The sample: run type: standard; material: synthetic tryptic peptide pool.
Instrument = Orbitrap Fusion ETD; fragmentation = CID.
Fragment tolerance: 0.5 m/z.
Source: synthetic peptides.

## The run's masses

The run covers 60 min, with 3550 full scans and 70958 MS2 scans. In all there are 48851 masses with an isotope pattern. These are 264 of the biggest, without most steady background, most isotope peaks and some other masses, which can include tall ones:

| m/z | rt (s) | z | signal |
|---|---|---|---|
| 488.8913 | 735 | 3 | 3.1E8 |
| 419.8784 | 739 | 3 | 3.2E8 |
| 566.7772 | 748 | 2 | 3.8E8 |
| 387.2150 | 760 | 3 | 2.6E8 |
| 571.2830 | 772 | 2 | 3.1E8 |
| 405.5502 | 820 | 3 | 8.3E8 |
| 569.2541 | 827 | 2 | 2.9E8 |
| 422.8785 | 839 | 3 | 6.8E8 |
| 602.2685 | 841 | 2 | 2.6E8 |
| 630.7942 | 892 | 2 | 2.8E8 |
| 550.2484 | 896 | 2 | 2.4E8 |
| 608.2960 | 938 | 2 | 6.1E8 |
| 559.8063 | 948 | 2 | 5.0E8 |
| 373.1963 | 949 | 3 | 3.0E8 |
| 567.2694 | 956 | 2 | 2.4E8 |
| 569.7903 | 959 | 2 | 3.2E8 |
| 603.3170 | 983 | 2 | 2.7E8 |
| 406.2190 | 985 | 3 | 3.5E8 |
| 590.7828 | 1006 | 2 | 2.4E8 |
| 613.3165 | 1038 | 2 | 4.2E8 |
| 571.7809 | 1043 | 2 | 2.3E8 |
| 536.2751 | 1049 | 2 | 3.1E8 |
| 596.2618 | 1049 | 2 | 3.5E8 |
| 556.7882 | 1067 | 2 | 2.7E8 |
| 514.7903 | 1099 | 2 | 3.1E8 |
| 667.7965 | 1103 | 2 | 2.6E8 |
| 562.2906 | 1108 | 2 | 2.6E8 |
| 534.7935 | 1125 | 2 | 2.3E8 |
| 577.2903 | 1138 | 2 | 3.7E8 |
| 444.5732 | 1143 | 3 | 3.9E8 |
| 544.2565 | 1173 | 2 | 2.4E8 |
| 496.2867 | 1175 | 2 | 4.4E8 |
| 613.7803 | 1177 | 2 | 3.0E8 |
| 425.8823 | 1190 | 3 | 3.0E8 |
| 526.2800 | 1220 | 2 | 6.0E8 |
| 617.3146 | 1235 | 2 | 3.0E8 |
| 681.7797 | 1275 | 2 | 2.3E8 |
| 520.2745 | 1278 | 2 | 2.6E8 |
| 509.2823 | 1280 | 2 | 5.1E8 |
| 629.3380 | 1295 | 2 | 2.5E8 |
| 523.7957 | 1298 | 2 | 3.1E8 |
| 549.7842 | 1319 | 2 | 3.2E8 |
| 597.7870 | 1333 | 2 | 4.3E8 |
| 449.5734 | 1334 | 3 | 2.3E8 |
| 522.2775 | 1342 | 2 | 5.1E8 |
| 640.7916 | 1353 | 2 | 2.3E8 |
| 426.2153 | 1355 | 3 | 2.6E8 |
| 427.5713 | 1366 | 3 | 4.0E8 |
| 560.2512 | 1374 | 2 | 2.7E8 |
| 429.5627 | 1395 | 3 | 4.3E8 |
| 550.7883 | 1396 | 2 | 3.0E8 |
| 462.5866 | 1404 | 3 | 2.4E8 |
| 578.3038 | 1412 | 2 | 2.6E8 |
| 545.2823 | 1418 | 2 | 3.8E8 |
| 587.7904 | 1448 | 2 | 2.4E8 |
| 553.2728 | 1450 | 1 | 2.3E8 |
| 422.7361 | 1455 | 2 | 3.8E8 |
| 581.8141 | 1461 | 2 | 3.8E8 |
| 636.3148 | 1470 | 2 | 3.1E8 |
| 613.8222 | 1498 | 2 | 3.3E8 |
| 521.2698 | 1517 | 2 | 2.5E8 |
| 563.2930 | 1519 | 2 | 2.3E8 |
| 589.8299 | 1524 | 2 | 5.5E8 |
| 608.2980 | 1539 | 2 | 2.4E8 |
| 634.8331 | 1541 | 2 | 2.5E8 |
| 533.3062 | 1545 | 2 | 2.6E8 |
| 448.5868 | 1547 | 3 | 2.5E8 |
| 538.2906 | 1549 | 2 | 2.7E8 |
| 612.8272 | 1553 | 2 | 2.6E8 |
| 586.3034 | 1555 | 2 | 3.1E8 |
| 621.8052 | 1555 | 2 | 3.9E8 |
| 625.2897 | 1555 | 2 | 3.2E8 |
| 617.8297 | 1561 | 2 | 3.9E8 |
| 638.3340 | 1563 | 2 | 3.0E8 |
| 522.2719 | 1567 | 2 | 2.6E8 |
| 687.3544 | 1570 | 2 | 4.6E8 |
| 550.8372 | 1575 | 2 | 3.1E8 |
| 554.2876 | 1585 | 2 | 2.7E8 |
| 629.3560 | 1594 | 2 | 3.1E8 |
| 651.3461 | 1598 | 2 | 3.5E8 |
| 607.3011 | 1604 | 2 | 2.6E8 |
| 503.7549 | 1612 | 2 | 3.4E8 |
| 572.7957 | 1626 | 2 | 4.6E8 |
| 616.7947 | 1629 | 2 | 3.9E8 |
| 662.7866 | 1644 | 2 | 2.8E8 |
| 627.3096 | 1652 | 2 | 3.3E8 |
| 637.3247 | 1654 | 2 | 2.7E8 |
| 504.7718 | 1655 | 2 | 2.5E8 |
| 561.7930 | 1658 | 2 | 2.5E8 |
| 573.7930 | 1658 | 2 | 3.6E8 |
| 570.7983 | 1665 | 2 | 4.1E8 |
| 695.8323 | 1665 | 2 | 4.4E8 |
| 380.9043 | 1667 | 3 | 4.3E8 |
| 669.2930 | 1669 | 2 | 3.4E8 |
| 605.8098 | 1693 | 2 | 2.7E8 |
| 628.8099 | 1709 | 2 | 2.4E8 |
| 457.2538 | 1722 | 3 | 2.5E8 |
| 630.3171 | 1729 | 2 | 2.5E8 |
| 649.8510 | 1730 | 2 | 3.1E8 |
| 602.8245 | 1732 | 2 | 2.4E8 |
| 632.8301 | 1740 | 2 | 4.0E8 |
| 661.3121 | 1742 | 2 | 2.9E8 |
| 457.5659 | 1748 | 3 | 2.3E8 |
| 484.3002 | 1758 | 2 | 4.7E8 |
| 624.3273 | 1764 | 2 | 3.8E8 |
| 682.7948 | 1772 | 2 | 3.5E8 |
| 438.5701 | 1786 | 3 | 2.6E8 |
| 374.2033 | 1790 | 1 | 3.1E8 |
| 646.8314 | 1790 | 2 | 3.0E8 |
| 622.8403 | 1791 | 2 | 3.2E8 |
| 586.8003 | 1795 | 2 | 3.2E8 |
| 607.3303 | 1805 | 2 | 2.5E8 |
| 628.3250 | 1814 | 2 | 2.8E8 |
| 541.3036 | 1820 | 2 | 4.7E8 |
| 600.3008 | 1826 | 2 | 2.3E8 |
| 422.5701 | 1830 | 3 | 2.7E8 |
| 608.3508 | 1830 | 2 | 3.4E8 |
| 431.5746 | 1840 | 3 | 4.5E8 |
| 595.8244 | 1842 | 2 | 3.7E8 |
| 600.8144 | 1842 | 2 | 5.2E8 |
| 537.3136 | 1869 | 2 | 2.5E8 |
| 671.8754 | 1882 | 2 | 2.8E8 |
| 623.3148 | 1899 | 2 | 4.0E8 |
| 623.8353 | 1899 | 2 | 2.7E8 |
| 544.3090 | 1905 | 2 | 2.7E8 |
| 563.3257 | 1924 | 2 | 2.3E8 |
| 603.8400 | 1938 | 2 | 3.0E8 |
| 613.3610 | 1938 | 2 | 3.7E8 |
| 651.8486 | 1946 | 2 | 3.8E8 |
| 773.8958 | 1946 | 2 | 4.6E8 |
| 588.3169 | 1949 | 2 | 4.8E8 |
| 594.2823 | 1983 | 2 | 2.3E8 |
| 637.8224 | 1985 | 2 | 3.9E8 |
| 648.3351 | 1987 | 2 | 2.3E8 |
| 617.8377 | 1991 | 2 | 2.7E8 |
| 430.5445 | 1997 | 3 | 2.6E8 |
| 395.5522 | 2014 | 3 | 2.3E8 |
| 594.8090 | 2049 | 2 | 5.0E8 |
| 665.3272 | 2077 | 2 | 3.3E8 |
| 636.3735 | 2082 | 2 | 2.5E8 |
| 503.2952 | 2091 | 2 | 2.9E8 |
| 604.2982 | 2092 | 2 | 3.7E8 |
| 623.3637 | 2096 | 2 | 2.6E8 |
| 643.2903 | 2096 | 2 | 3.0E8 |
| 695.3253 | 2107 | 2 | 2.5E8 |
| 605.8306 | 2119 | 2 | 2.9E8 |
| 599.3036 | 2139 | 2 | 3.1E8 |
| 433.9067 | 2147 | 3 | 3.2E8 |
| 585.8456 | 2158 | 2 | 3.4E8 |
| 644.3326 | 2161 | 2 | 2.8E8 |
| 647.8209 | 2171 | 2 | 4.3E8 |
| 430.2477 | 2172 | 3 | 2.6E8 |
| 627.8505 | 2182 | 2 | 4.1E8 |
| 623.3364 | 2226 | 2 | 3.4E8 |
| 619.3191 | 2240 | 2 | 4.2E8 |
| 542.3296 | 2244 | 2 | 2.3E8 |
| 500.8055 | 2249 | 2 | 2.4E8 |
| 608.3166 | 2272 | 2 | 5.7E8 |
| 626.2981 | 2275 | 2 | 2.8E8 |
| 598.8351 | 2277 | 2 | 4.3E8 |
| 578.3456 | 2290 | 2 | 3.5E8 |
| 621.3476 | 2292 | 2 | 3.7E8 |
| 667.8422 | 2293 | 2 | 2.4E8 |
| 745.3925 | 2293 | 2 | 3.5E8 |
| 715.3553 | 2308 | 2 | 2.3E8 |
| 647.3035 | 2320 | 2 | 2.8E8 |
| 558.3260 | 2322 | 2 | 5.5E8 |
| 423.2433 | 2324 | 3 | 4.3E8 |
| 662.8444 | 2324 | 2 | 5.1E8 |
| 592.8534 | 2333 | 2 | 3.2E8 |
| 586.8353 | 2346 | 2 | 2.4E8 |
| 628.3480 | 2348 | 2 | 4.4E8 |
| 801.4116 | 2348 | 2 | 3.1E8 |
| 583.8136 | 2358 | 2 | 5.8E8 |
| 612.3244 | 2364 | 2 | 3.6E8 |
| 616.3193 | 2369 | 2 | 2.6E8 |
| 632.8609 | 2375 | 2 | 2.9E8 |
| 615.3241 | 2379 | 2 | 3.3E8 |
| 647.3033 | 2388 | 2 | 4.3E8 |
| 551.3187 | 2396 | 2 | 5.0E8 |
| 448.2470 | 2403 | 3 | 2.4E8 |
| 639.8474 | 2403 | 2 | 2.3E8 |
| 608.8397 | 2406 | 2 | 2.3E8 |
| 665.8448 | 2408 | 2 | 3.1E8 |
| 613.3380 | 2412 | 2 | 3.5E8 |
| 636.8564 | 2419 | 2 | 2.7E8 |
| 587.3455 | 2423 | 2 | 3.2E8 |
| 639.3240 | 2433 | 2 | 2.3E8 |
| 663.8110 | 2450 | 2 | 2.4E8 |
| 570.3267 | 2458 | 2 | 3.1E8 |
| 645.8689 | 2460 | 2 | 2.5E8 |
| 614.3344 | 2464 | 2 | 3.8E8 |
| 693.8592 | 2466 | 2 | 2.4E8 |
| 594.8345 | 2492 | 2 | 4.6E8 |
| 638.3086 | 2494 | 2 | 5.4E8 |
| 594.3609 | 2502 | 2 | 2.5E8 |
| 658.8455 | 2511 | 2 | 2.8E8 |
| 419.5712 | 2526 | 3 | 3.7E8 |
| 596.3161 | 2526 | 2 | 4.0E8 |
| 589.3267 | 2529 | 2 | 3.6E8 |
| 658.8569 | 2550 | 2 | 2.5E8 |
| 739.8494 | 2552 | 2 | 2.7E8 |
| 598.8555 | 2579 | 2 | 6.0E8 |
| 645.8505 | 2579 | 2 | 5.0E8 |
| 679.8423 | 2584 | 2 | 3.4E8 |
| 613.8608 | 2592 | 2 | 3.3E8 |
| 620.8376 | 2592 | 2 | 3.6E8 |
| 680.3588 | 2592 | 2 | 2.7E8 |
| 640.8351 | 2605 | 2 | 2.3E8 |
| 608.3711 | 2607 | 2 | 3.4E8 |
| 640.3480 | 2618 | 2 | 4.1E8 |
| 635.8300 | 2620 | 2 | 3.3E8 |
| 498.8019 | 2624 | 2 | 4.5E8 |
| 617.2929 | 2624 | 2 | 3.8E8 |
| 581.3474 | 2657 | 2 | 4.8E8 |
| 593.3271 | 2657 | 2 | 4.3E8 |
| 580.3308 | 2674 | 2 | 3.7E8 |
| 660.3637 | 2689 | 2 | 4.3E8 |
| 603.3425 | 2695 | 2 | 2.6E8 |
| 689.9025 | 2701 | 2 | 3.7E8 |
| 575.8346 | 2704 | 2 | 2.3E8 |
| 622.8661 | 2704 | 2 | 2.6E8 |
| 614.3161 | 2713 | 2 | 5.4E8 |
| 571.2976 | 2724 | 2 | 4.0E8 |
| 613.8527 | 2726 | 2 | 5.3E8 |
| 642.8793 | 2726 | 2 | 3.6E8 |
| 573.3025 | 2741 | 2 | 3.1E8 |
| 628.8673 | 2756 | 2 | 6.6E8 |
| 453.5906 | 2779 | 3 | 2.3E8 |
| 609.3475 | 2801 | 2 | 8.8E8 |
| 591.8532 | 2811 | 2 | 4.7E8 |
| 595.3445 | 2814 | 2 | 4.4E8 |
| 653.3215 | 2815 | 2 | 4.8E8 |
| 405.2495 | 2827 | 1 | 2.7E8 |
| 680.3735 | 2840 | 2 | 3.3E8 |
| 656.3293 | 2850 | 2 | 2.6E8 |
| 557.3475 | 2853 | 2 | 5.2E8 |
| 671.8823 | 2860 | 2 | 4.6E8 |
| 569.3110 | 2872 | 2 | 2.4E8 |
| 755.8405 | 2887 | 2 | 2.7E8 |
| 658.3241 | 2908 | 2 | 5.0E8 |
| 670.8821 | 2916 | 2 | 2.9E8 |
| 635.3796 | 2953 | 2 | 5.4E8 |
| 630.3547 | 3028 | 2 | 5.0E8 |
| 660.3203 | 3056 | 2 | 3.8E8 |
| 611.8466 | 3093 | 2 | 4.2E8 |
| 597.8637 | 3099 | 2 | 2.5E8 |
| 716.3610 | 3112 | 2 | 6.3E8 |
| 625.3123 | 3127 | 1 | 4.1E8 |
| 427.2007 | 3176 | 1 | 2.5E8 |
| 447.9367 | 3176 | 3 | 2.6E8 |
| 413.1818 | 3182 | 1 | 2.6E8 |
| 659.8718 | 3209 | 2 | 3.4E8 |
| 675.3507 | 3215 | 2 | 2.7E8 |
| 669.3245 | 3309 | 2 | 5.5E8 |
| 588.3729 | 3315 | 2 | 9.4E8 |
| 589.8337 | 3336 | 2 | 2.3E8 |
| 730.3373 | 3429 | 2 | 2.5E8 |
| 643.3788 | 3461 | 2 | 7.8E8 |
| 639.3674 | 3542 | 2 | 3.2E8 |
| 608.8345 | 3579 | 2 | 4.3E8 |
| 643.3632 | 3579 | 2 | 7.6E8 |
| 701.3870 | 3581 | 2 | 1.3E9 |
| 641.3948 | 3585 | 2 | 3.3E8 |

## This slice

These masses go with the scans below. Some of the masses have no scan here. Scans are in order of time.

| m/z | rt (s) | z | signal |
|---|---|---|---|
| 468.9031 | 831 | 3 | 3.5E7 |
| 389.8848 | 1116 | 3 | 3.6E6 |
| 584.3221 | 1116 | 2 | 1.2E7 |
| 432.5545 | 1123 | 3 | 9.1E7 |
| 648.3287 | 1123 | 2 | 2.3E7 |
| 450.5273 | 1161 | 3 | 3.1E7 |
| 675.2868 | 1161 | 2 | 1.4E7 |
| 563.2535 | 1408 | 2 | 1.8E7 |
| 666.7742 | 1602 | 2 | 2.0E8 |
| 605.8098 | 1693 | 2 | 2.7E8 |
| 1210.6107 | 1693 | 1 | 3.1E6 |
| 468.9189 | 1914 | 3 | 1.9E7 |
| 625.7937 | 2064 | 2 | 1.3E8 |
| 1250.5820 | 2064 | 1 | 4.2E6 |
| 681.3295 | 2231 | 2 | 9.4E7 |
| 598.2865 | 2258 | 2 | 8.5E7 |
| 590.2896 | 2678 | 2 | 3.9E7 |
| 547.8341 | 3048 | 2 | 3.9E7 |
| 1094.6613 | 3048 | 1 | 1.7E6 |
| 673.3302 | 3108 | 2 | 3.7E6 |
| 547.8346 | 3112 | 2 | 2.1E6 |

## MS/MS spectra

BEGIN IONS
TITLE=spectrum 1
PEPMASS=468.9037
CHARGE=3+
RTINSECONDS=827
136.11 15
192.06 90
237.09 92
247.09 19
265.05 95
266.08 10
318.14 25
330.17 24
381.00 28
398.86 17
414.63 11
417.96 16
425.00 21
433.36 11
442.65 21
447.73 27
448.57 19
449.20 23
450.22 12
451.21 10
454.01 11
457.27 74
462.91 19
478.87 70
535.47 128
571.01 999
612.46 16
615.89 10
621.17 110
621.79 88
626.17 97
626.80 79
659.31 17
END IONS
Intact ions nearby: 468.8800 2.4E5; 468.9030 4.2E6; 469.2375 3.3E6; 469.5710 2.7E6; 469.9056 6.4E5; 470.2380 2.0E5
Possible identities: {"YTALC(cam)HPLHHR": 0.99}
Peaks accounted for: 237.09 -> a2, 265.05 -> b2, 318.14 -> b3-H2O, 330.17 -> y5²⁺, 381.00 -> y9³⁺, 535.47 -> y8²⁺, 571.01 -> y9²⁺, 621.17 -> y10²⁺

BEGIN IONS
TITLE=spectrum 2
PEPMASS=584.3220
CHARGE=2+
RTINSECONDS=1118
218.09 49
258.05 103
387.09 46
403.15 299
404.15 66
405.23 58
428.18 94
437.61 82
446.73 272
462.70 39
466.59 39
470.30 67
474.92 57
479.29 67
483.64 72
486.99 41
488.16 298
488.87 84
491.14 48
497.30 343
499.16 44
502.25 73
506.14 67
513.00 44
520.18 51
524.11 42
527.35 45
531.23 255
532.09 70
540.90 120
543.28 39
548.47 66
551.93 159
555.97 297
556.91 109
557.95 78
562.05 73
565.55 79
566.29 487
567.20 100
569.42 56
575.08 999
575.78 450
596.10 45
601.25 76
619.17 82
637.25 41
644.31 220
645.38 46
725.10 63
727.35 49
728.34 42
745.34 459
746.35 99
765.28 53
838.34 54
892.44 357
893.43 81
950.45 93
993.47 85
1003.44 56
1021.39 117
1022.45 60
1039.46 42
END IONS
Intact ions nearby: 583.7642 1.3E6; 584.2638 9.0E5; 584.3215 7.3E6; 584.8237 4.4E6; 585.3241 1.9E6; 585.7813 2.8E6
Possible identities: {"SSTFTLKGQAK": 0.99}
Peaks accounted for: 218.09 -> y2, 258.05 -> b3-H2O, 403.15 -> y4, 404.15 -> y4 isotope, 446.73 -> y8²⁺, 488.16 -> y9-H2O²⁺, 497.30 -> y9²⁺, 506.14 -> b5-H2O, 524.11 -> b5, 531.23 -> y5, 532.09 -> y5 isotope, 540.90 -> y10²⁺, 575.08 -> p-H2O²⁺, 619.17 -> b6-H2O, 637.25 -> b6, 644.31 -> y6, 645.38 -> y6 isotope, 727.35 -> y7-H2O, 745.34 -> y7, 746.35 -> y7 isotope, 765.28 -> b7, 892.44 -> y8, 893.43 -> y8 isotope, 950.45 -> b9, 993.47 -> y9, 1003.44 -> b10-H2O, 1021.39 -> b10, 1022.45 -> b10 isotope

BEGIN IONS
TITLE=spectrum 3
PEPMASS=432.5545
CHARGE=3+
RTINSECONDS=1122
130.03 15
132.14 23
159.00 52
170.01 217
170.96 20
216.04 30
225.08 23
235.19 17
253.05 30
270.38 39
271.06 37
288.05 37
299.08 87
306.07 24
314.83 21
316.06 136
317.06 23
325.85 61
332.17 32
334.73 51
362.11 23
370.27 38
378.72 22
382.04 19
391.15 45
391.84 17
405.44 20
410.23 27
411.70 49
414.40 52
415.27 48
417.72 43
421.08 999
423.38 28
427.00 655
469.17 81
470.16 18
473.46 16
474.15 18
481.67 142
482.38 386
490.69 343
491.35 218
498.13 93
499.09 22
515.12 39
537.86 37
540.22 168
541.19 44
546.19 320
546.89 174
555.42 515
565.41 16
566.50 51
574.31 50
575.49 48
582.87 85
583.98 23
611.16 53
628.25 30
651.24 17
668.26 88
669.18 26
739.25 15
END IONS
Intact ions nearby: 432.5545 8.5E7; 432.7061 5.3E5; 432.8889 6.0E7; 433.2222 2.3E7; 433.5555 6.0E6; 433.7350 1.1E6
Possible identities: {"WEQALQAHNAK": 0.99}
Peaks accounted for: 288.05 -> a2, 316.06 -> b2, 332.17 -> y3, 334.73 -> y6²⁺, 391.15 -> y7²⁺, 469.17 -> y4, 470.16 -> y4 isotope, 482.38 -> b8²⁺ or y9-NH3²⁺, 490.69 -> y9²⁺, 498.13 -> b4-NH3, 499.09 -> b4-NH3 isotope, 515.12 -> b4, 540.22 -> y5, 541.19 -> y5 isotope, 546.19 -> y10-H2O²⁺, 555.42 -> y10²⁺, 628.25 -> b5, 668.26 -> y6, 669.18 -> y6 isotope

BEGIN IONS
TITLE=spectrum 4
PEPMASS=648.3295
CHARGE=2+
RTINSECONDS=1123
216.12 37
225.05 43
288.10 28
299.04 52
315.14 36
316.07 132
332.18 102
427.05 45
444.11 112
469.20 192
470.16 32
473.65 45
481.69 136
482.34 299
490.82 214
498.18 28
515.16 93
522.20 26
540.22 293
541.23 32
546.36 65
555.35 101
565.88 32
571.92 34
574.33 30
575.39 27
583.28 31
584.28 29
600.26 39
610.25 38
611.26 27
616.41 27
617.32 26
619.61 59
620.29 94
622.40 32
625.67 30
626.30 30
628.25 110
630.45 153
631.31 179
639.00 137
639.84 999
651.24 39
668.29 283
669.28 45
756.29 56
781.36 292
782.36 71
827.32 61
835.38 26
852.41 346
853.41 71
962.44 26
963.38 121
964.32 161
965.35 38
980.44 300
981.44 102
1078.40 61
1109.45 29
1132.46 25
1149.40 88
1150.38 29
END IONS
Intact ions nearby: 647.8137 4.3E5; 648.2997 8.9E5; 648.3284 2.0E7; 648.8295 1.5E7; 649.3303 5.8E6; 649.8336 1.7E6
Same neutral mass as scan 3, at another charge and at about the same time. Shared peaks include scan 3's b4, b5, y3, y4, y5, y6, y9²⁺ and y10²⁺.
Possible identities: {"WEQALQAHNAK": 0.99}
Peaks accounted for: 288.10 -> a2, 315.14 -> y3-NH3, 316.07 -> b2, 332.18 -> y3, 427.05 -> b3-NH3, 444.11 -> b3, 469.20 -> y4, 470.16 -> y4 isotope, 490.82 -> y9²⁺, 498.18 -> b4-NH3, 515.16 -> b4, 522.20 -> y5-H2O, 540.22 -> y5, 541.23 -> y5 isotope, 555.35 -> y10²⁺, 600.26 -> a5, 610.25 -> b5-H2O, 628.25 -> b5, 651.24 -> y6-NH3, 668.29 -> y6, 669.28 -> y6 isotope, 756.29 -> b6, 781.36 -> y7, 782.36 -> y7 isotope, 827.32 -> b7, 835.38 -> y8-NH3, 852.41 -> y8, 853.41 -> y8 isotope, 962.44 -> y9-H2O, 963.38 -> y9-NH3, 964.32 -> b8, 965.35 -> b8 isotope, 980.44 -> y9, 981.44 -> y9 isotope, 1078.40 -> b9, 1109.45 -> y10, 1132.46 -> b10-NH3, 1149.40 -> b10, 1150.38 -> b10 isotope

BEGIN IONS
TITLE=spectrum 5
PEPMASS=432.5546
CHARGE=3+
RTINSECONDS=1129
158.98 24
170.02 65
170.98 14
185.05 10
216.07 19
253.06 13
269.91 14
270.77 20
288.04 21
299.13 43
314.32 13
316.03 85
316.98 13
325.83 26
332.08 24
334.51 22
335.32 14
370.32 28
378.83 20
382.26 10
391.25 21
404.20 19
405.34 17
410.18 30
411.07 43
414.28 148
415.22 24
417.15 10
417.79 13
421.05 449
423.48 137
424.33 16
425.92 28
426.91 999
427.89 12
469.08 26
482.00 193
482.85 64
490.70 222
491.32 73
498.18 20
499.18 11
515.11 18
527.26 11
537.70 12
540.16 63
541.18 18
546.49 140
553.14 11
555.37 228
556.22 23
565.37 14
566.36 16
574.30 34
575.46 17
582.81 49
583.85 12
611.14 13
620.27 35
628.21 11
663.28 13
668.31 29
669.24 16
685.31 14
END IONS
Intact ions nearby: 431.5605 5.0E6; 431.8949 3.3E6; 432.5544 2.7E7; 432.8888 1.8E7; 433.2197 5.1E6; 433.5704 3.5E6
The same precursor as scan 3 and at about the same time. The peaks in common include scan 3's y3, y4, y5, y6, y6²⁺, y7²⁺, y9²⁺ and y10²⁺.
Possible identities: {"WEQALQAHNAK": 0.99}
Peaks accounted for: 288.04 -> a2, 316.03 -> b2, 332.08 -> y3, 334.51 -> y6²⁺, 391.25 -> y7²⁺, 414.28 -> b7²⁺, 469.08 -> y4, 490.70 -> y9²⁺, 540.16 -> y5, 541.18 -> y5 isotope, 555.37 -> y10²⁺, 668.31 -> y6, 669.24 -> y6 isotope

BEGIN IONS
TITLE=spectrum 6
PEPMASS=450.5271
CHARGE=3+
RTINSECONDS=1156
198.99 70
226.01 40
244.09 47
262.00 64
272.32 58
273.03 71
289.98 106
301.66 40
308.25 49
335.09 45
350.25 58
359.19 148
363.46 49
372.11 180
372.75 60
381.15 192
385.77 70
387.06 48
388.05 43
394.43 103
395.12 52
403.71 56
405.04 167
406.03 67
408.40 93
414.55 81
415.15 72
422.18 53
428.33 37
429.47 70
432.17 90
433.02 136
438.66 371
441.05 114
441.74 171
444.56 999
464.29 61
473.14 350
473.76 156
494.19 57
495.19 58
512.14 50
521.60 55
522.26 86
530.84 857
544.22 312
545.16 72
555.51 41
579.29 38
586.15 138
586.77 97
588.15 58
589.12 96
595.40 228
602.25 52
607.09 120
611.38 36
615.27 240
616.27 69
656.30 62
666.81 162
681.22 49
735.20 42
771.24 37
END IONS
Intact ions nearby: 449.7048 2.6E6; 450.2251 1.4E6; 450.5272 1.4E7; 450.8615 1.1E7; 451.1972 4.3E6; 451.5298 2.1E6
Possible identities: {"C(cam)EDSDKAYSFK": 0.99}
Peaks accounted for: 262.00 -> a2, 289.98 -> b2, 308.25 -> y5²⁺, 359.19 -> b6-H2O²⁺, 372.11 -> y6²⁺, 381.15 -> y3, 387.06 -> b3-H2O, 403.71 -> b7²⁺, 405.04 -> b3, 444.56 -> p-H2O³⁺, 473.14 -> y8²⁺, 530.84 -> y9²⁺, 544.22 -> y4, 545.16 -> y4 isotope, 589.12 -> b5-H2O, 595.40 -> y10²⁺, 602.25 -> b10²⁺, 607.09 -> b5, 615.27 -> y5, 616.27 -> y5 isotope, 735.20 -> b6

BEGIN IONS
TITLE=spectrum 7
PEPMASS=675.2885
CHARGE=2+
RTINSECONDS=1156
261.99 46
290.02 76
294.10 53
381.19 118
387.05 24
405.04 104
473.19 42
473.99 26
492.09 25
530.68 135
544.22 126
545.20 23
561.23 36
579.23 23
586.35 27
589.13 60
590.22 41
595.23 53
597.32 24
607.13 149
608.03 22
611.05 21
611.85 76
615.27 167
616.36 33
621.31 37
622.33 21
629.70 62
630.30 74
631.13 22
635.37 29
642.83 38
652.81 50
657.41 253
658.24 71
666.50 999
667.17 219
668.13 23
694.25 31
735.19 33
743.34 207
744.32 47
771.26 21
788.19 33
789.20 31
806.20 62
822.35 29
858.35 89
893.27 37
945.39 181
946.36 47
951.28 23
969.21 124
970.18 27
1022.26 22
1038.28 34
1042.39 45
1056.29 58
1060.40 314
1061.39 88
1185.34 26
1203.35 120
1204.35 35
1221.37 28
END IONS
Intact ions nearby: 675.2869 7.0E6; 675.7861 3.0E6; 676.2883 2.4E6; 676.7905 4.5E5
The same neutral mass as scan 6, at another charge and at about the same time. The peaks in common include that scan's b5, b6, y3, y4, y5, y8²⁺, y9²⁺ and y10²⁺.
Possible identities: {"C(cam)EDSDKAYSFK": 0.99}
Peaks accounted for: 261.99 -> a2, 290.02 -> b2, 294.10 -> y2, 381.19 -> y3, 387.05 -> b3-H2O, 405.04 -> b3, 473.19 -> y8²⁺, 492.09 -> b4, 530.68 -> y9²⁺, 544.22 -> y4, 545.20 -> y4 isotope, 589.13 -> b5-H2O, 595.23 -> y10²⁺, 597.32 -> y5-H2O, 607.13 -> b5, 608.03 -> b5 isotope, 615.27 -> y5, 616.36 -> y5 isotope, 666.50 -> p-H2O²⁺, 667.17 -> p-NH3²⁺, 735.19 -> b6, 743.34 -> y6, 744.32 -> y6 isotope, 788.19 -> b7-H2O, 806.20 -> b7, 858.35 -> y7, 945.39 -> y8, 946.36 -> y8 isotope, 951.28 -> b8-H2O, 969.21 -> b8, 970.18 -> b8 isotope, 1038.28 -> b9-H2O, 1042.39 -> y9-H2O, 1056.29 -> b9, 1060.40 -> y9, 1061.39 -> y9 isotope, 1185.34 -> b10-H2O, 1203.35 -> b10, 1204.35 -> b10 isotope

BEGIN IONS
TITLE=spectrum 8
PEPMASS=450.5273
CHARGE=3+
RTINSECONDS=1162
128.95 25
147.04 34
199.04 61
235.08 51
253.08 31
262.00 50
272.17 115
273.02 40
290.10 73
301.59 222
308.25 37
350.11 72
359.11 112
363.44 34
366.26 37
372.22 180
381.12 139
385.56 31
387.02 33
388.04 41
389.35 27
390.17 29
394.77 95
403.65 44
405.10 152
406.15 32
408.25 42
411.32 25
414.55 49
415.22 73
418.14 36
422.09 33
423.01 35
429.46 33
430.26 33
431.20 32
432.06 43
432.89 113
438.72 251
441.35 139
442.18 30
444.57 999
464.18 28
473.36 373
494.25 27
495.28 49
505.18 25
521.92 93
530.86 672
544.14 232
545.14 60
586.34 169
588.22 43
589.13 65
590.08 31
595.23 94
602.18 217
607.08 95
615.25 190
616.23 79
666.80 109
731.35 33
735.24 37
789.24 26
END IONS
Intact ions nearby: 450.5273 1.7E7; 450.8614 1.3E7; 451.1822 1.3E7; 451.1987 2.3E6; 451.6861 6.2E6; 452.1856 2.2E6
The same precursor as scan 6 and at about the same time. Recurring here: scan 6's y3, y4, y5, y5²⁺, y6²⁺, y8²⁺, y9²⁺ and y10²⁺.
Possible identities: {"C(cam)EDSDKAYSFK": 0.99}
Peaks accounted for: 147.04 -> y1, 262.00 -> a2, 290.10 -> b2, 308.25 -> y5²⁺, 359.11 -> b6-H2O²⁺, 372.22 -> y6²⁺, 381.12 -> y3, 387.02 -> b3-H2O, 394.77 -> b7-H2O²⁺, 403.65 -> b7²⁺, 405.10 -> b3, 406.15 -> b3 isotope, 444.57 -> p-H2O³⁺, 473.36 -> y8²⁺, 521.92 -> y9-H2O²⁺, 530.86 -> y9²⁺, 544.14 -> y4, 545.14 -> y4 isotope, 586.34 -> y10-H2O²⁺, 589.13 -> b5-H2O, 590.08 -> b5-H2O isotope, 595.23 -> y10²⁺, 602.18 -> b10²⁺, 607.08 -> b5, 615.25 -> y5, 616.23 -> y5 isotope, 735.24 -> b6

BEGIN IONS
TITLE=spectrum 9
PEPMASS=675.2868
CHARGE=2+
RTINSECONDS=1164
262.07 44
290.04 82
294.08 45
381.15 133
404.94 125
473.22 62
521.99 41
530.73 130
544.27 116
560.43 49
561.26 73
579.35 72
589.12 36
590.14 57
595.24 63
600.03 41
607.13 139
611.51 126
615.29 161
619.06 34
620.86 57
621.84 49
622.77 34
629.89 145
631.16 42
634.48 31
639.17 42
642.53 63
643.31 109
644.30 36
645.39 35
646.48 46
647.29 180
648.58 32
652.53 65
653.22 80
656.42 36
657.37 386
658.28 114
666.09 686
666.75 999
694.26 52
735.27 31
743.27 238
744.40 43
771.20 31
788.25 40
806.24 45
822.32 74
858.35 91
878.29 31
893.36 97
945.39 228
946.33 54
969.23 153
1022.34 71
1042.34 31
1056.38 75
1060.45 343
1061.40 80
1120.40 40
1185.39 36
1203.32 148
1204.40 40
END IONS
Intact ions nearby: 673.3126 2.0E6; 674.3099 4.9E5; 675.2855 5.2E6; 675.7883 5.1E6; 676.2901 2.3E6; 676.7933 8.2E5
The same neutral mass as scan 6, at another charge and at about the same time. The peaks in common include scan 6's b5, b6, y3, y4, y5, y8²⁺, y9²⁺ and y10²⁺.
Possible identities: {"C(cam)EDSDKAYSFK": 0.99}
Peaks accounted for: 262.07 -> a2, 290.04 -> b2, 294.08 -> y2, 381.15 -> y3, 404.94 -> b3, 473.22 -> y8²⁺, 530.73 -> y9²⁺, 544.27 -> y4, 589.12 -> b5-H2O, 595.24 -> y10²⁺, 607.13 -> b5, 615.29 -> y5, 666.09 -> p-H2O²⁺, 735.27 -> b6, 743.27 -> y6, 744.40 -> y6 isotope, 788.25 -> b7-H2O, 806.24 -> b7, 858.35 -> y7, 945.39 -> y8, 946.33 -> y8 isotope, 969.23 -> b8, 1042.34 -> y9-H2O, 1056.38 -> b9, 1060.45 -> y9, 1061.40 -> y9 isotope, 1185.39 -> b10-H2O, 1203.32 -> b10, 1204.40 -> b10 isotope

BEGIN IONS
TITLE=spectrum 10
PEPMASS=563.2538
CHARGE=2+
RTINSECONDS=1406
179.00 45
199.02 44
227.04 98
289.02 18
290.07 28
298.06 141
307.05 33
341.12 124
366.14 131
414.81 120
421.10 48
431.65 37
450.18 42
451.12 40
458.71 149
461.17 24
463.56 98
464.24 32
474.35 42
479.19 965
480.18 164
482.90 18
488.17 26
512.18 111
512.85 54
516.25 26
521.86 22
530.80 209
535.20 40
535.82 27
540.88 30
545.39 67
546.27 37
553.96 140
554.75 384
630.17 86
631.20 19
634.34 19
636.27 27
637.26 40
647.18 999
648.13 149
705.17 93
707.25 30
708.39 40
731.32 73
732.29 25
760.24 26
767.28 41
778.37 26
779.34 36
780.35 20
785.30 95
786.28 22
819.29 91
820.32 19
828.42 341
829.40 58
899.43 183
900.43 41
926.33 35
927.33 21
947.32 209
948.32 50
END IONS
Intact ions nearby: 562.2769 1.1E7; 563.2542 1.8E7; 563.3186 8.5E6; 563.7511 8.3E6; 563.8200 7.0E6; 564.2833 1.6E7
Possible identities: {"DHILPENQC(cam)": 0.99}
Peaks accounted for: 179.00 -> y1, 289.02 -> y2-H2O, 290.07 -> y2-NH3, 307.05 -> y2, 366.14 -> b3, 421.10 -> y3, 461.17 -> b4-H2O, 479.19 -> b4, 480.18 -> b4 isotope, 553.96 -> p-H2O²⁺, 630.17 -> y5-NH3, 631.20 -> y5-NH3 isotope, 647.18 -> y5, 648.13 -> y5 isotope, 705.17 -> b6, 760.24 -> y6, 819.29 -> b7, 820.32 -> b7 isotope, 947.32 -> b8, 948.32 -> b8 isotope

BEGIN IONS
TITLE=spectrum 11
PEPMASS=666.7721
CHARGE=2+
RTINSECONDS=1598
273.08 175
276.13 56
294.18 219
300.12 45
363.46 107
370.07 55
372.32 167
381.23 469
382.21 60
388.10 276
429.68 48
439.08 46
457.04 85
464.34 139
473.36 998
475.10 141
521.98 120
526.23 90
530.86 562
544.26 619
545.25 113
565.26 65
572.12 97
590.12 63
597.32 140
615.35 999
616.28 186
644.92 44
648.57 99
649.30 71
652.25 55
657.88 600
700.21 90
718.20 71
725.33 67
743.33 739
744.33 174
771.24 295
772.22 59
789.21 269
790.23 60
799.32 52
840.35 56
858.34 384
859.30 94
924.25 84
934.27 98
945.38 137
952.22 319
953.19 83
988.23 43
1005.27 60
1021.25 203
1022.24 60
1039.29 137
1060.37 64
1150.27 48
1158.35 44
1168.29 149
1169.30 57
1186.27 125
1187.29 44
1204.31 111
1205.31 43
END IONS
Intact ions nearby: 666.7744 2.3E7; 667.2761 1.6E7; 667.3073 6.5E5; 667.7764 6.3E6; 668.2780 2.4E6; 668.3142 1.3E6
Compared with scan 9, the neutral mass is about 17.03 Da lighter. Recurring here: that scan's y4, y5, y6, y7, y8, y8²⁺, y9 and y9²⁺. Moved by the same mass: that scan's b2 to 273.08, b3 to 388.10, b5 to 590.12, b6 to 718.20, b7 to 789.21.
Possible identities: {"C(pyrocam)EDSDKAYSFK": 0.75}
Peaks accounted for: 273.08 -> b2, 276.13 -> y2-H2O, 294.18 -> y2, 370.07 -> b3-H2O, 372.32 -> y6²⁺, 381.23 -> y3, 382.21 -> y3 isotope, 388.10 -> b3, 429.68 -> y7²⁺, 457.04 -> b4-H2O, 464.34 -> y8-H2O²⁺, 473.36 -> y8²⁺, 475.10 -> b4, 526.23 -> y4-H2O, 530.86 -> y9²⁺, 544.26 -> y4, 545.25 -> y4 isotope, 572.12 -> b5-H2O, 590.12 -> b5, 597.32 -> y5-H2O, 615.35 -> y5, 616.28 -> y5 isotope, 657.88 -> p-H2O²⁺, 700.21 -> b6-H2O, 718.20 -> b6, 725.33 -> y6-H2O, 743.33 -> y6, 744.33 -> y6 isotope, 771.24 -> b7-H2O, 789.21 -> b7, 790.23 -> b7 isotope, 840.35 -> y7-H2O, 858.34 -> y7, 859.30 -> y7 isotope, 934.27 -> b8-H2O, 945.38 -> y8, 952.22 -> b8, 953.19 -> b8 isotope, 1021.25 -> b9-H2O, 1039.29 -> b9, 1060.37 -> y9, 1158.35 -> a10, 1168.29 -> b10-H2O, 1186.27 -> b10, 1187.29 -> b10 isotope

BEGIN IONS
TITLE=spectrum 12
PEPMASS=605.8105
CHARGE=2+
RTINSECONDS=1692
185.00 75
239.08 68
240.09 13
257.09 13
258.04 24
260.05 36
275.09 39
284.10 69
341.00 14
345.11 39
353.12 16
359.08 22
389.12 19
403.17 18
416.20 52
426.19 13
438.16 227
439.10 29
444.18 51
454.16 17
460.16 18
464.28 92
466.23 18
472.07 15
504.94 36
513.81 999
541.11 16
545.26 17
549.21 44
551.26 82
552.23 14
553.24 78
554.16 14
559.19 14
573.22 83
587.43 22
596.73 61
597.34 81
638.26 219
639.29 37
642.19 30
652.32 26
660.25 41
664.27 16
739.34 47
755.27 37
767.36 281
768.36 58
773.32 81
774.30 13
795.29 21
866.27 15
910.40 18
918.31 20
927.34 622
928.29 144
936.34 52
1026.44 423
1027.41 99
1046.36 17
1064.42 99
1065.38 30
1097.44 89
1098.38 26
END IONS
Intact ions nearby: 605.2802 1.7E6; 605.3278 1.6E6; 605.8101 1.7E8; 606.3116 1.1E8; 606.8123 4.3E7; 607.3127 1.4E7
Possible identities: {"IAVC(cam)ESIYQK": 0.99}
Peaks accounted for: 185.00 -> b2, 258.04 -> y2-NH3, 275.09 -> y2, 284.10 -> b3, 416.20 -> a4, 438.16 -> y3, 439.10 -> y3 isotope, 444.18 -> b4, 464.28 -> y7²⁺, 513.81 -> y8²⁺, 549.21 -> y9²⁺, 551.26 -> y4, 552.23 -> y4 isotope, 573.22 -> b5, 596.73 -> p-H2O²⁺, 638.26 -> y5, 639.29 -> y5 isotope, 642.19 -> b6-H2O, 660.25 -> b6, 755.27 -> b7-H2O, 767.36 -> y6, 768.36 -> y6 isotope, 773.32 -> b7, 774.30 -> b7 isotope, 927.34 -> y7, 928.29 -> y7 isotope, 936.34 -> b8, 1026.44 -> y8, 1027.41 -> y8 isotope, 1064.42 -> b9, 1065.38 -> b9 isotope, 1097.44 -> y9, 1098.38 -> y9 isotope

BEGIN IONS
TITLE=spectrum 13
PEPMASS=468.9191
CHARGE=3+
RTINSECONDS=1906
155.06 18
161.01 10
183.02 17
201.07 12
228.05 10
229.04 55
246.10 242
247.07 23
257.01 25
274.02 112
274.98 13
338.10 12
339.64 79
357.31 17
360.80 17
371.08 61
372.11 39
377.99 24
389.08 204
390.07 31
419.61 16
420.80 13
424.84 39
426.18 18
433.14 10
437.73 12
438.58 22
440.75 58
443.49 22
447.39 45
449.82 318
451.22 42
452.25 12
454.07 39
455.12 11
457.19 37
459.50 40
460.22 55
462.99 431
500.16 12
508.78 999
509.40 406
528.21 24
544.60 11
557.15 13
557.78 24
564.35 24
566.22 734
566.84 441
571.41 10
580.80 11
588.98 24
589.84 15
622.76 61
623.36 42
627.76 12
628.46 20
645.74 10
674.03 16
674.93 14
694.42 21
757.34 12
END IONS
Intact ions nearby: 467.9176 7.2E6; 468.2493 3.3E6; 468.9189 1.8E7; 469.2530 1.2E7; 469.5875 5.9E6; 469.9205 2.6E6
Possible identities: {"C(cam)LDPAQRILYR": 0.99}
Peaks accounted for: 246.10 -> a2, 274.02 -> b2, 371.08 -> b3-H2O, 389.08 -> b3, 390.07 -> b3 isotope, 424.84 -> y6²⁺, 451.22 -> y3, 452.25 -> y3 isotope, 460.22 -> y7²⁺, 462.99 -> p-H2O³⁺, 508.78 -> y8²⁺, 564.35 -> y4, 566.22 -> y9²⁺, 622.76 -> y10²⁺

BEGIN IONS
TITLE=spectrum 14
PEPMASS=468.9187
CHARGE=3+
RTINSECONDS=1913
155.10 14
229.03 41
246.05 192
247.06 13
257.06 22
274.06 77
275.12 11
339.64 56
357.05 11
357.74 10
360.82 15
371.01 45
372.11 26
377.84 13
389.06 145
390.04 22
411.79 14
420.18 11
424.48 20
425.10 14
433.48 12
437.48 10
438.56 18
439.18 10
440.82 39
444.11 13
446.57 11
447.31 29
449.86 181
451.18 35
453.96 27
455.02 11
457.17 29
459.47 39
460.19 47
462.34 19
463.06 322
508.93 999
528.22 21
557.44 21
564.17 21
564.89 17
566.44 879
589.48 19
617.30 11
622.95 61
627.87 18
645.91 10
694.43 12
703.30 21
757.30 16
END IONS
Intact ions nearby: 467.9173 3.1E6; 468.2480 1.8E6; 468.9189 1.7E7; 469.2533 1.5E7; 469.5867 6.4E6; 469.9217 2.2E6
Same precursor as scan 13 and at about the same time. Shared peaks include that scan's b2, b3, y3, y4, y7²⁺, y8²⁺, y9²⁺ and y10²⁺.
Possible identities: {"C(cam)LDPAQRILYR": 0.99}
Peaks accounted for: 246.05 -> a2, 274.06 -> b2, 371.01 -> b3-H2O, 389.06 -> b3, 390.04 -> b3 isotope, 451.18 -> y3, 460.19 -> y7²⁺, 463.06 -> p-H2O³⁺, 508.93 -> y8²⁺, 564.17 -> y4, 566.44 -> y9²⁺, 622.95 -> y10²⁺

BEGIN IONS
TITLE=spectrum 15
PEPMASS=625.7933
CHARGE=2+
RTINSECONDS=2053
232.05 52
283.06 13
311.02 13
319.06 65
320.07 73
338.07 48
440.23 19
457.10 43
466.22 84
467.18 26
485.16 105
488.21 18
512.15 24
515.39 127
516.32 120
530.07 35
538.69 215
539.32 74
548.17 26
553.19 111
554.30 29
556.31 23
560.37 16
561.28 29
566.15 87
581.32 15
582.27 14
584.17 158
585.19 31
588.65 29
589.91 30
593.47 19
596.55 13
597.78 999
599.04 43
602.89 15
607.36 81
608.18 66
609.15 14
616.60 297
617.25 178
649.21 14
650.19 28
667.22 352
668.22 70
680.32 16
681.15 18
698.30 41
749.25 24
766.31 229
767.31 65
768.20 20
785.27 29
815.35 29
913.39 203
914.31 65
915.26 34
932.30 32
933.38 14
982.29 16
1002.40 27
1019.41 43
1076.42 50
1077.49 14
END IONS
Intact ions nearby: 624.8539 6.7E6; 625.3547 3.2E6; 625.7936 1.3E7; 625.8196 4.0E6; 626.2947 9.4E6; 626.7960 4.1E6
Possible identities: {"SSYFVNSFSGR": 0.99}
Peaks accounted for: 232.05 -> y2, 319.06 -> y3, 320.07 -> b3-H2O, 338.07 -> b3, 457.10 -> a4, 466.22 -> y4, 485.16 -> b4, 538.69 -> y9²⁺, 553.19 -> y5, 554.30 -> y5 isotope, 566.15 -> b5-H2O, 584.17 -> b5, 585.19 -> b5 isotope, 616.60 -> p-H2O²⁺, 650.19 -> y6-NH3, 667.22 -> y6, 668.22 -> y6 isotope, 698.30 -> b6, 749.25 -> y7-NH3, 766.31 -> y7, 785.27 -> b7, 913.39 -> y8, 932.30 -> b8, 933.38 -> b8 isotope, 1002.40 -> b9-NH3, 1019.41 -> b9

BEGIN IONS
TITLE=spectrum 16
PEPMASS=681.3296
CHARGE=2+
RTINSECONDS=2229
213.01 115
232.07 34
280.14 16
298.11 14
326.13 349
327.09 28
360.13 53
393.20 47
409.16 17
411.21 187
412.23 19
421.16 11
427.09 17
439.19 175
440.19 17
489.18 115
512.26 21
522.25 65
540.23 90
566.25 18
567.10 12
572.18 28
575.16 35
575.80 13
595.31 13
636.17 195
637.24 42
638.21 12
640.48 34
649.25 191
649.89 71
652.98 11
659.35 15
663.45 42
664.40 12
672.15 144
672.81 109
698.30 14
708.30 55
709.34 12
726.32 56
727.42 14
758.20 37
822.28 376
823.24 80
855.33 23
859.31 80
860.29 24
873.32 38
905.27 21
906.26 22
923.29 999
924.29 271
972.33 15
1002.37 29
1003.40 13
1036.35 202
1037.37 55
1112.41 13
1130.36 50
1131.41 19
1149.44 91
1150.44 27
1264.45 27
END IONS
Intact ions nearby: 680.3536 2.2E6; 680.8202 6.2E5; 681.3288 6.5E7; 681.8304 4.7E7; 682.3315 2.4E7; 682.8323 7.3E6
Possible identities: {"PDLITWM(ox)EQGR": 0.99}
Peaks accounted for: 213.01 -> b2, 232.07 -> y2, 298.11 -> a3, 326.13 -> b3, 360.13 -> y3, 411.21 -> a4, 439.19 -> b4, 440.19 -> b4 isotope, 489.18 -> y4, 512.26 -> a5, 522.25 -> b5-H2O, 540.23 -> b5, 575.16 -> y9²⁺, 636.17 -> y5, 637.24 -> y5 isotope, 672.15 -> p-H2O²⁺, 708.30 -> b6-H2O, 709.34 -> b6-H2O isotope, 726.32 -> b6, 727.42 -> b6 isotope, 822.28 -> y6, 823.24 -> y6 isotope, 855.33 -> b7-H2O, 873.32 -> b7, 905.27 -> y7-H2O, 906.26 -> y7-NH3, 923.29 -> y7, 924.29 -> y7 isotope, 1002.37 -> b8, 1003.40 -> b8 isotope, 1036.35 -> y8, 1037.37 -> y8 isotope, 1112.41 -> b9-H2O, 1130.36 -> b9, 1149.44 -> y9, 1150.44 -> y9 isotope, 1264.45 -> y10

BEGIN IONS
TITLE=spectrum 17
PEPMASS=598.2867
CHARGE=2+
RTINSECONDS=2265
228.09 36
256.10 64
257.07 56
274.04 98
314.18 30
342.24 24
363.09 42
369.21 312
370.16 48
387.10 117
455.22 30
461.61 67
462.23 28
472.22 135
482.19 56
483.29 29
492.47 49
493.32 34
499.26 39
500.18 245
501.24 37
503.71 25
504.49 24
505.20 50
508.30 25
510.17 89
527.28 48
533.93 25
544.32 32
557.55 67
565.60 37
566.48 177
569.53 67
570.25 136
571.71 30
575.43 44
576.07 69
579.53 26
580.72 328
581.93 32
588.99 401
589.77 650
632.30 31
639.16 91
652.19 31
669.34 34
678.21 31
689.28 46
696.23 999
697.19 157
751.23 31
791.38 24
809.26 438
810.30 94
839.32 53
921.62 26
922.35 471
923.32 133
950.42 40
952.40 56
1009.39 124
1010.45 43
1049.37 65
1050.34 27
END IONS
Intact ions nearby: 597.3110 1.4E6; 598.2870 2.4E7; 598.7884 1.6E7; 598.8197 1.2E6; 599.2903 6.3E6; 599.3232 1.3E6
Possible identities: {"WSLLGEM(ox)SEK": 0.99}
Peaks accounted for: 256.10 -> b2-H2O, 274.04 -> b2, 363.09 -> y3, 369.21 -> b3-H2O, 370.16 -> b3-H2O isotope, 387.10 -> b3, 461.61 -> y8²⁺, 472.22 -> a4, 482.19 -> b4-H2O, 500.18 -> b4, 501.24 -> b4 isotope, 505.20 -> y9²⁺, 510.17 -> y4, 588.99 -> p-H2O²⁺, 639.16 -> y5, 678.21 -> y6-H2O, 696.23 -> y6, 697.19 -> y6 isotope, 809.26 -> y7, 810.30 -> y7 isotope, 922.35 -> y8, 923.32 -> y8 isotope, 1009.39 -> y9, 1010.45 -> y9 isotope, 1049.37 -> b9, 1050.34 -> b9 isotope

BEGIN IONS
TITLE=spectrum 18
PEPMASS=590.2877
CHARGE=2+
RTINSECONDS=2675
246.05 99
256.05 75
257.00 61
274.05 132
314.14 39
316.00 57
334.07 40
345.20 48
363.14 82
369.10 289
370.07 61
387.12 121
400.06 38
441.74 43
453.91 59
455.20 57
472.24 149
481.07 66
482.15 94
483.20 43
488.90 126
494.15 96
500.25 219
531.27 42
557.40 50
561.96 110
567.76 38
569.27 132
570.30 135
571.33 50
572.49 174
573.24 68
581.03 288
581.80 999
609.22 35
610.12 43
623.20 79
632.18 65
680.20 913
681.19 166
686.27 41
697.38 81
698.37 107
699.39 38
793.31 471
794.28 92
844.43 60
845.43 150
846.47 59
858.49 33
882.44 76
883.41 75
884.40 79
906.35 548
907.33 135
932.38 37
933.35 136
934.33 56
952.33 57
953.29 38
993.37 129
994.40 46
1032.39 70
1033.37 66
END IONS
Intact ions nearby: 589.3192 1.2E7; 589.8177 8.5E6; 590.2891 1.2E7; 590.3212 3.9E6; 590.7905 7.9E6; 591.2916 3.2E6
Against scan 17, this peptide measures about 16.00 Da lighter. The peaks in common include scan 17's b2, b3, b4 and y3. Moved by the same mass: scan 17's b9 to 1033.37, y4 to 494.15, y5 to 623.20, y6 to 680.20, y7 to 793.31.
Possible identities: {"WSLLGEMSEK": 0.99}
Peaks accounted for: 246.05 -> a2, 256.05 -> b2-H2O, 274.05 -> b2, 363.14 -> y3, 369.10 -> b3-H2O, 387.12 -> b3, 472.24 -> a4, 482.15 -> b4-H2O, 494.15 -> y4, 500.25 -> b4, 581.03 -> p-H2O²⁺, 623.20 -> y5, 680.20 -> y6, 681.19 -> y6 isotope, 686.27 -> b6, 793.31 -> y7, 794.28 -> y7 isotope, 906.35 -> y8, 907.33 -> y8 isotope, 993.37 -> y9, 994.40 -> y9 isotope, 1033.37 -> b9

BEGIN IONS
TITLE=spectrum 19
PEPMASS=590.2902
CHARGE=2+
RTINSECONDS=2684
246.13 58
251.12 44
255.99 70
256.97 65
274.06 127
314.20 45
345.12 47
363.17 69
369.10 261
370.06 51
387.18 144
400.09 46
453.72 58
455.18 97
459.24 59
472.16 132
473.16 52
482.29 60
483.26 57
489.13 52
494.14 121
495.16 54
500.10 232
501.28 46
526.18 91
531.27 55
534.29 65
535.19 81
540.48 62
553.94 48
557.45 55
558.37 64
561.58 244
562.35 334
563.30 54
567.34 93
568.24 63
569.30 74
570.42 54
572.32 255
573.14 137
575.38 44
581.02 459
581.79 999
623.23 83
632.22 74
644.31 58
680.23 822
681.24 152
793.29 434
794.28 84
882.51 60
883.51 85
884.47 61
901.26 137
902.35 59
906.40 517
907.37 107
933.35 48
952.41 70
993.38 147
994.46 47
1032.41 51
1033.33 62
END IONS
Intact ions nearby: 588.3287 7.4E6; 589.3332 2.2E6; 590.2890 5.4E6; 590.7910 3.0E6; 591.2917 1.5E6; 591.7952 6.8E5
The same precursor as scan 18 and at about the same time. Shared peaks include that scan's b9, y3, y4, y5, y6, y7, y8 and y9.
Possible identities: {"WSLLGEMSEK": 0.99}
Peaks accounted for: 246.13 -> a2, 255.99 -> b2-H2O, 274.06 -> b2, 345.12 -> y3-H2O, 363.17 -> y3, 369.10 -> b3-H2O, 370.06 -> b3-H2O isotope, 387.18 -> b3, 453.72 -> y8²⁺, 472.16 -> a4, 482.29 -> b4-H2O, 494.14 -> y4, 495.16 -> y4 isotope, 500.10 -> b4, 501.28 -> b4 isotope, 581.02 -> p-H2O²⁺, 623.23 -> y5, 680.23 -> y6, 681.24 -> y6 isotope, 793.29 -> y7, 794.28 -> y7 isotope, 906.40 -> y8, 907.37 -> y8 isotope, 993.38 -> y9, 994.46 -> y9 isotope, 1033.33 -> b9

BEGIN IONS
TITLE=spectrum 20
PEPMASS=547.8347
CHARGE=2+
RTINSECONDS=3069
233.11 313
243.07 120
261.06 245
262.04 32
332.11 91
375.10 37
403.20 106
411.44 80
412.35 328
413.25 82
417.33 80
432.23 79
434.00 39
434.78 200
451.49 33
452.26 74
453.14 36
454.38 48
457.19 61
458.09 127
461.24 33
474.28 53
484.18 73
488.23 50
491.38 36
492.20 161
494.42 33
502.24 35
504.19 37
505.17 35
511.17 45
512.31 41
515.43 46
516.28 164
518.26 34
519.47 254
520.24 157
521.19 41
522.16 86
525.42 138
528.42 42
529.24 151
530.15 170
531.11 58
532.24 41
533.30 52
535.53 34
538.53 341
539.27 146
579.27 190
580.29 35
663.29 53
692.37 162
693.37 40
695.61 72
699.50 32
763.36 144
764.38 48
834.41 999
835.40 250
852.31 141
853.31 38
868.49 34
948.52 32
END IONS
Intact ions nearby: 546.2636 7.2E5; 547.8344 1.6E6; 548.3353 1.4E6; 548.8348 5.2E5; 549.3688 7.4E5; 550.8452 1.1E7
Possible identities: {"FIAALFTIAK": 0.99}
Peaks accounted for: 233.11 -> a2, 243.07 -> b2-H2O, 261.06 -> b2, 332.11 -> b3, 375.10 -> a4, 403.20 -> b4, 432.23 -> y4, 474.28 -> y9²⁺, 488.23 -> a5, 516.28 -> b5, 538.53 -> p-H2O²⁺, 579.27 -> y5, 580.29 -> y5 isotope, 663.29 -> b6, 692.37 -> y6, 693.37 -> y6 isotope, 763.36 -> y7, 764.38 -> b7, 834.41 -> y8, 835.40 -> y8 isotope, 948.52 -> b9

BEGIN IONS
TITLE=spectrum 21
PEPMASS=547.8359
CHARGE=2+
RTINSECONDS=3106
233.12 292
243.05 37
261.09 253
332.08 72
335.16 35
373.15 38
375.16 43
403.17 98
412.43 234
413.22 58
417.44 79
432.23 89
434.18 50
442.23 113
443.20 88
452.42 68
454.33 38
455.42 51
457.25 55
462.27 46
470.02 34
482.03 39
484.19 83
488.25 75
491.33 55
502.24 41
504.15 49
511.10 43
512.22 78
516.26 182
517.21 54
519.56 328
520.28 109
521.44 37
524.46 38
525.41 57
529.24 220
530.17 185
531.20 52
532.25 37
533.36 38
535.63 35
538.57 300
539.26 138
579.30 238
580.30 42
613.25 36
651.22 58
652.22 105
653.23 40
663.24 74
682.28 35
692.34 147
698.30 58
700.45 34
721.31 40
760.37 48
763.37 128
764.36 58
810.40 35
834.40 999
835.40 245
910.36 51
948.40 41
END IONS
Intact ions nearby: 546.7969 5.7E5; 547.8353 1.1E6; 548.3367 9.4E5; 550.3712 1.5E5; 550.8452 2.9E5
The same precursor as scan 20. Shared peaks include that scan's b5, b6, b9, y4, y5, y6, y7 and y8.
Possible identities: {"FIAALFTIAK": 0.99}
Peaks accounted for: 233.12 -> a2, 243.05 -> b2-H2O, 261.09 -> b2, 332.08 -> b3, 375.16 -> a4, 403.17 -> b4, 432.23 -> y4, 488.25 -> a5, 516.26 -> b5, 517.21 -> b5 isotope, 538.57 -> p-H2O²⁺, 579.30 -> y5, 580.30 -> y5 isotope, 663.24 -> b6, 692.34 -> y6, 763.37 -> y7, 834.40 -> y8, 835.40 -> y8 isotope, 948.40 -> b9

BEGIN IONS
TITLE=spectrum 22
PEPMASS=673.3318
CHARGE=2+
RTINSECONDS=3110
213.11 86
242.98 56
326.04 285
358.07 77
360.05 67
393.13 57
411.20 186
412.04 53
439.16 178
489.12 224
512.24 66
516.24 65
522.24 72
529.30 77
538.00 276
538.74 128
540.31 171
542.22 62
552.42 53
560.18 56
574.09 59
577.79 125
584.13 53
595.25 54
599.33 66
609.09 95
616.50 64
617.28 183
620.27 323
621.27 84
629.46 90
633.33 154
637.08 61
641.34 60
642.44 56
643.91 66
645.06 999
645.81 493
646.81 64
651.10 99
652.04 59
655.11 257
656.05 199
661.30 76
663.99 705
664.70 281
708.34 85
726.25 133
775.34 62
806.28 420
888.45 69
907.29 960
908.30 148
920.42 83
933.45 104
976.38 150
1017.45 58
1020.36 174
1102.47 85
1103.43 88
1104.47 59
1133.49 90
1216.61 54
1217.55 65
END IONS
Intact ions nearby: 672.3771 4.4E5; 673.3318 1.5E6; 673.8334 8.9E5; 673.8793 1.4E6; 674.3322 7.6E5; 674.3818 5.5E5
Relative to scan 16, this peptide measures about 16.00 Da lighter. Shared peaks include scan 16's b2, b3, b4, b5, b6, y3 and y4. Moved by the same mass: scan 16's y5 to 620.27, y6 to 806.28, y7 to 907.29, y8 to 1020.36, y9 to 1133.49.
Possible identities: {"PDLITWMEQGR": 0.99}
Peaks accounted for: 213.11 -> b2, 326.04 -> b3, 360.05 -> y3, 411.20 -> a4, 439.16 -> b4, 489.12 -> y4, 512.24 -> a5, 522.24 -> b5-H2O, 540.31 -> b5, 620.27 -> y5, 621.27 -> y5 isotope, 663.99 -> p-H2O²⁺, 708.34 -> b6-H2O, 726.25 -> b6, 806.28 -> y6, 907.29 -> y7, 908.30 -> y7 isotope, 1020.36 -> y8, 1133.49 -> y9

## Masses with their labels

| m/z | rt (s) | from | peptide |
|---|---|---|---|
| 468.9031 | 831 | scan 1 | YTALC(cam)HPLHHR |
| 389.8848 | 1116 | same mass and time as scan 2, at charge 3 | SSTFTLKGQAK |
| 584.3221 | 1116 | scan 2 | SSTFTLKGQAK |
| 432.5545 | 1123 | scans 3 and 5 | WEQALQAHNAK |
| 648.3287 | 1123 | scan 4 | WEQALQAHNAK |
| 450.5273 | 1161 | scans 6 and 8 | C(cam)EDSDKAYSFK |
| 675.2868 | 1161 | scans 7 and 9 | C(cam)EDSDKAYSFK |
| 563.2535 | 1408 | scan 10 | DHILPENQC(cam) |
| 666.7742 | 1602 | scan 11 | C(pyrocam)EDSDKAYSFK (uncertain) |
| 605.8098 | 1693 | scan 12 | IAVC(cam)ESIYQK |
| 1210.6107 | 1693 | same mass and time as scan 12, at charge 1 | IAVC(cam)ESIYQK |
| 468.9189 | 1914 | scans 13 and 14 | C(cam)LDPAQRILYR |
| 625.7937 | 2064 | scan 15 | SSYFVNSFSGR |
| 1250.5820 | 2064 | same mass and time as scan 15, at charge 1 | SSYFVNSFSGR |
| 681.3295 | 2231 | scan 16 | PDLITWM(ox)EQGR |
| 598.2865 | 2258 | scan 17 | WSLLGEM(ox)SEK |
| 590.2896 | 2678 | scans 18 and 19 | WSLLGEMSEK |
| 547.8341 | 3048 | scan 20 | FIAALFTIAK |
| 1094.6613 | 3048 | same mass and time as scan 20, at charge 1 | FIAALFTIAK |
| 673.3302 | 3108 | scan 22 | PDLITWMEQGR |
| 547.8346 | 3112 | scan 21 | FIAALFTIAK |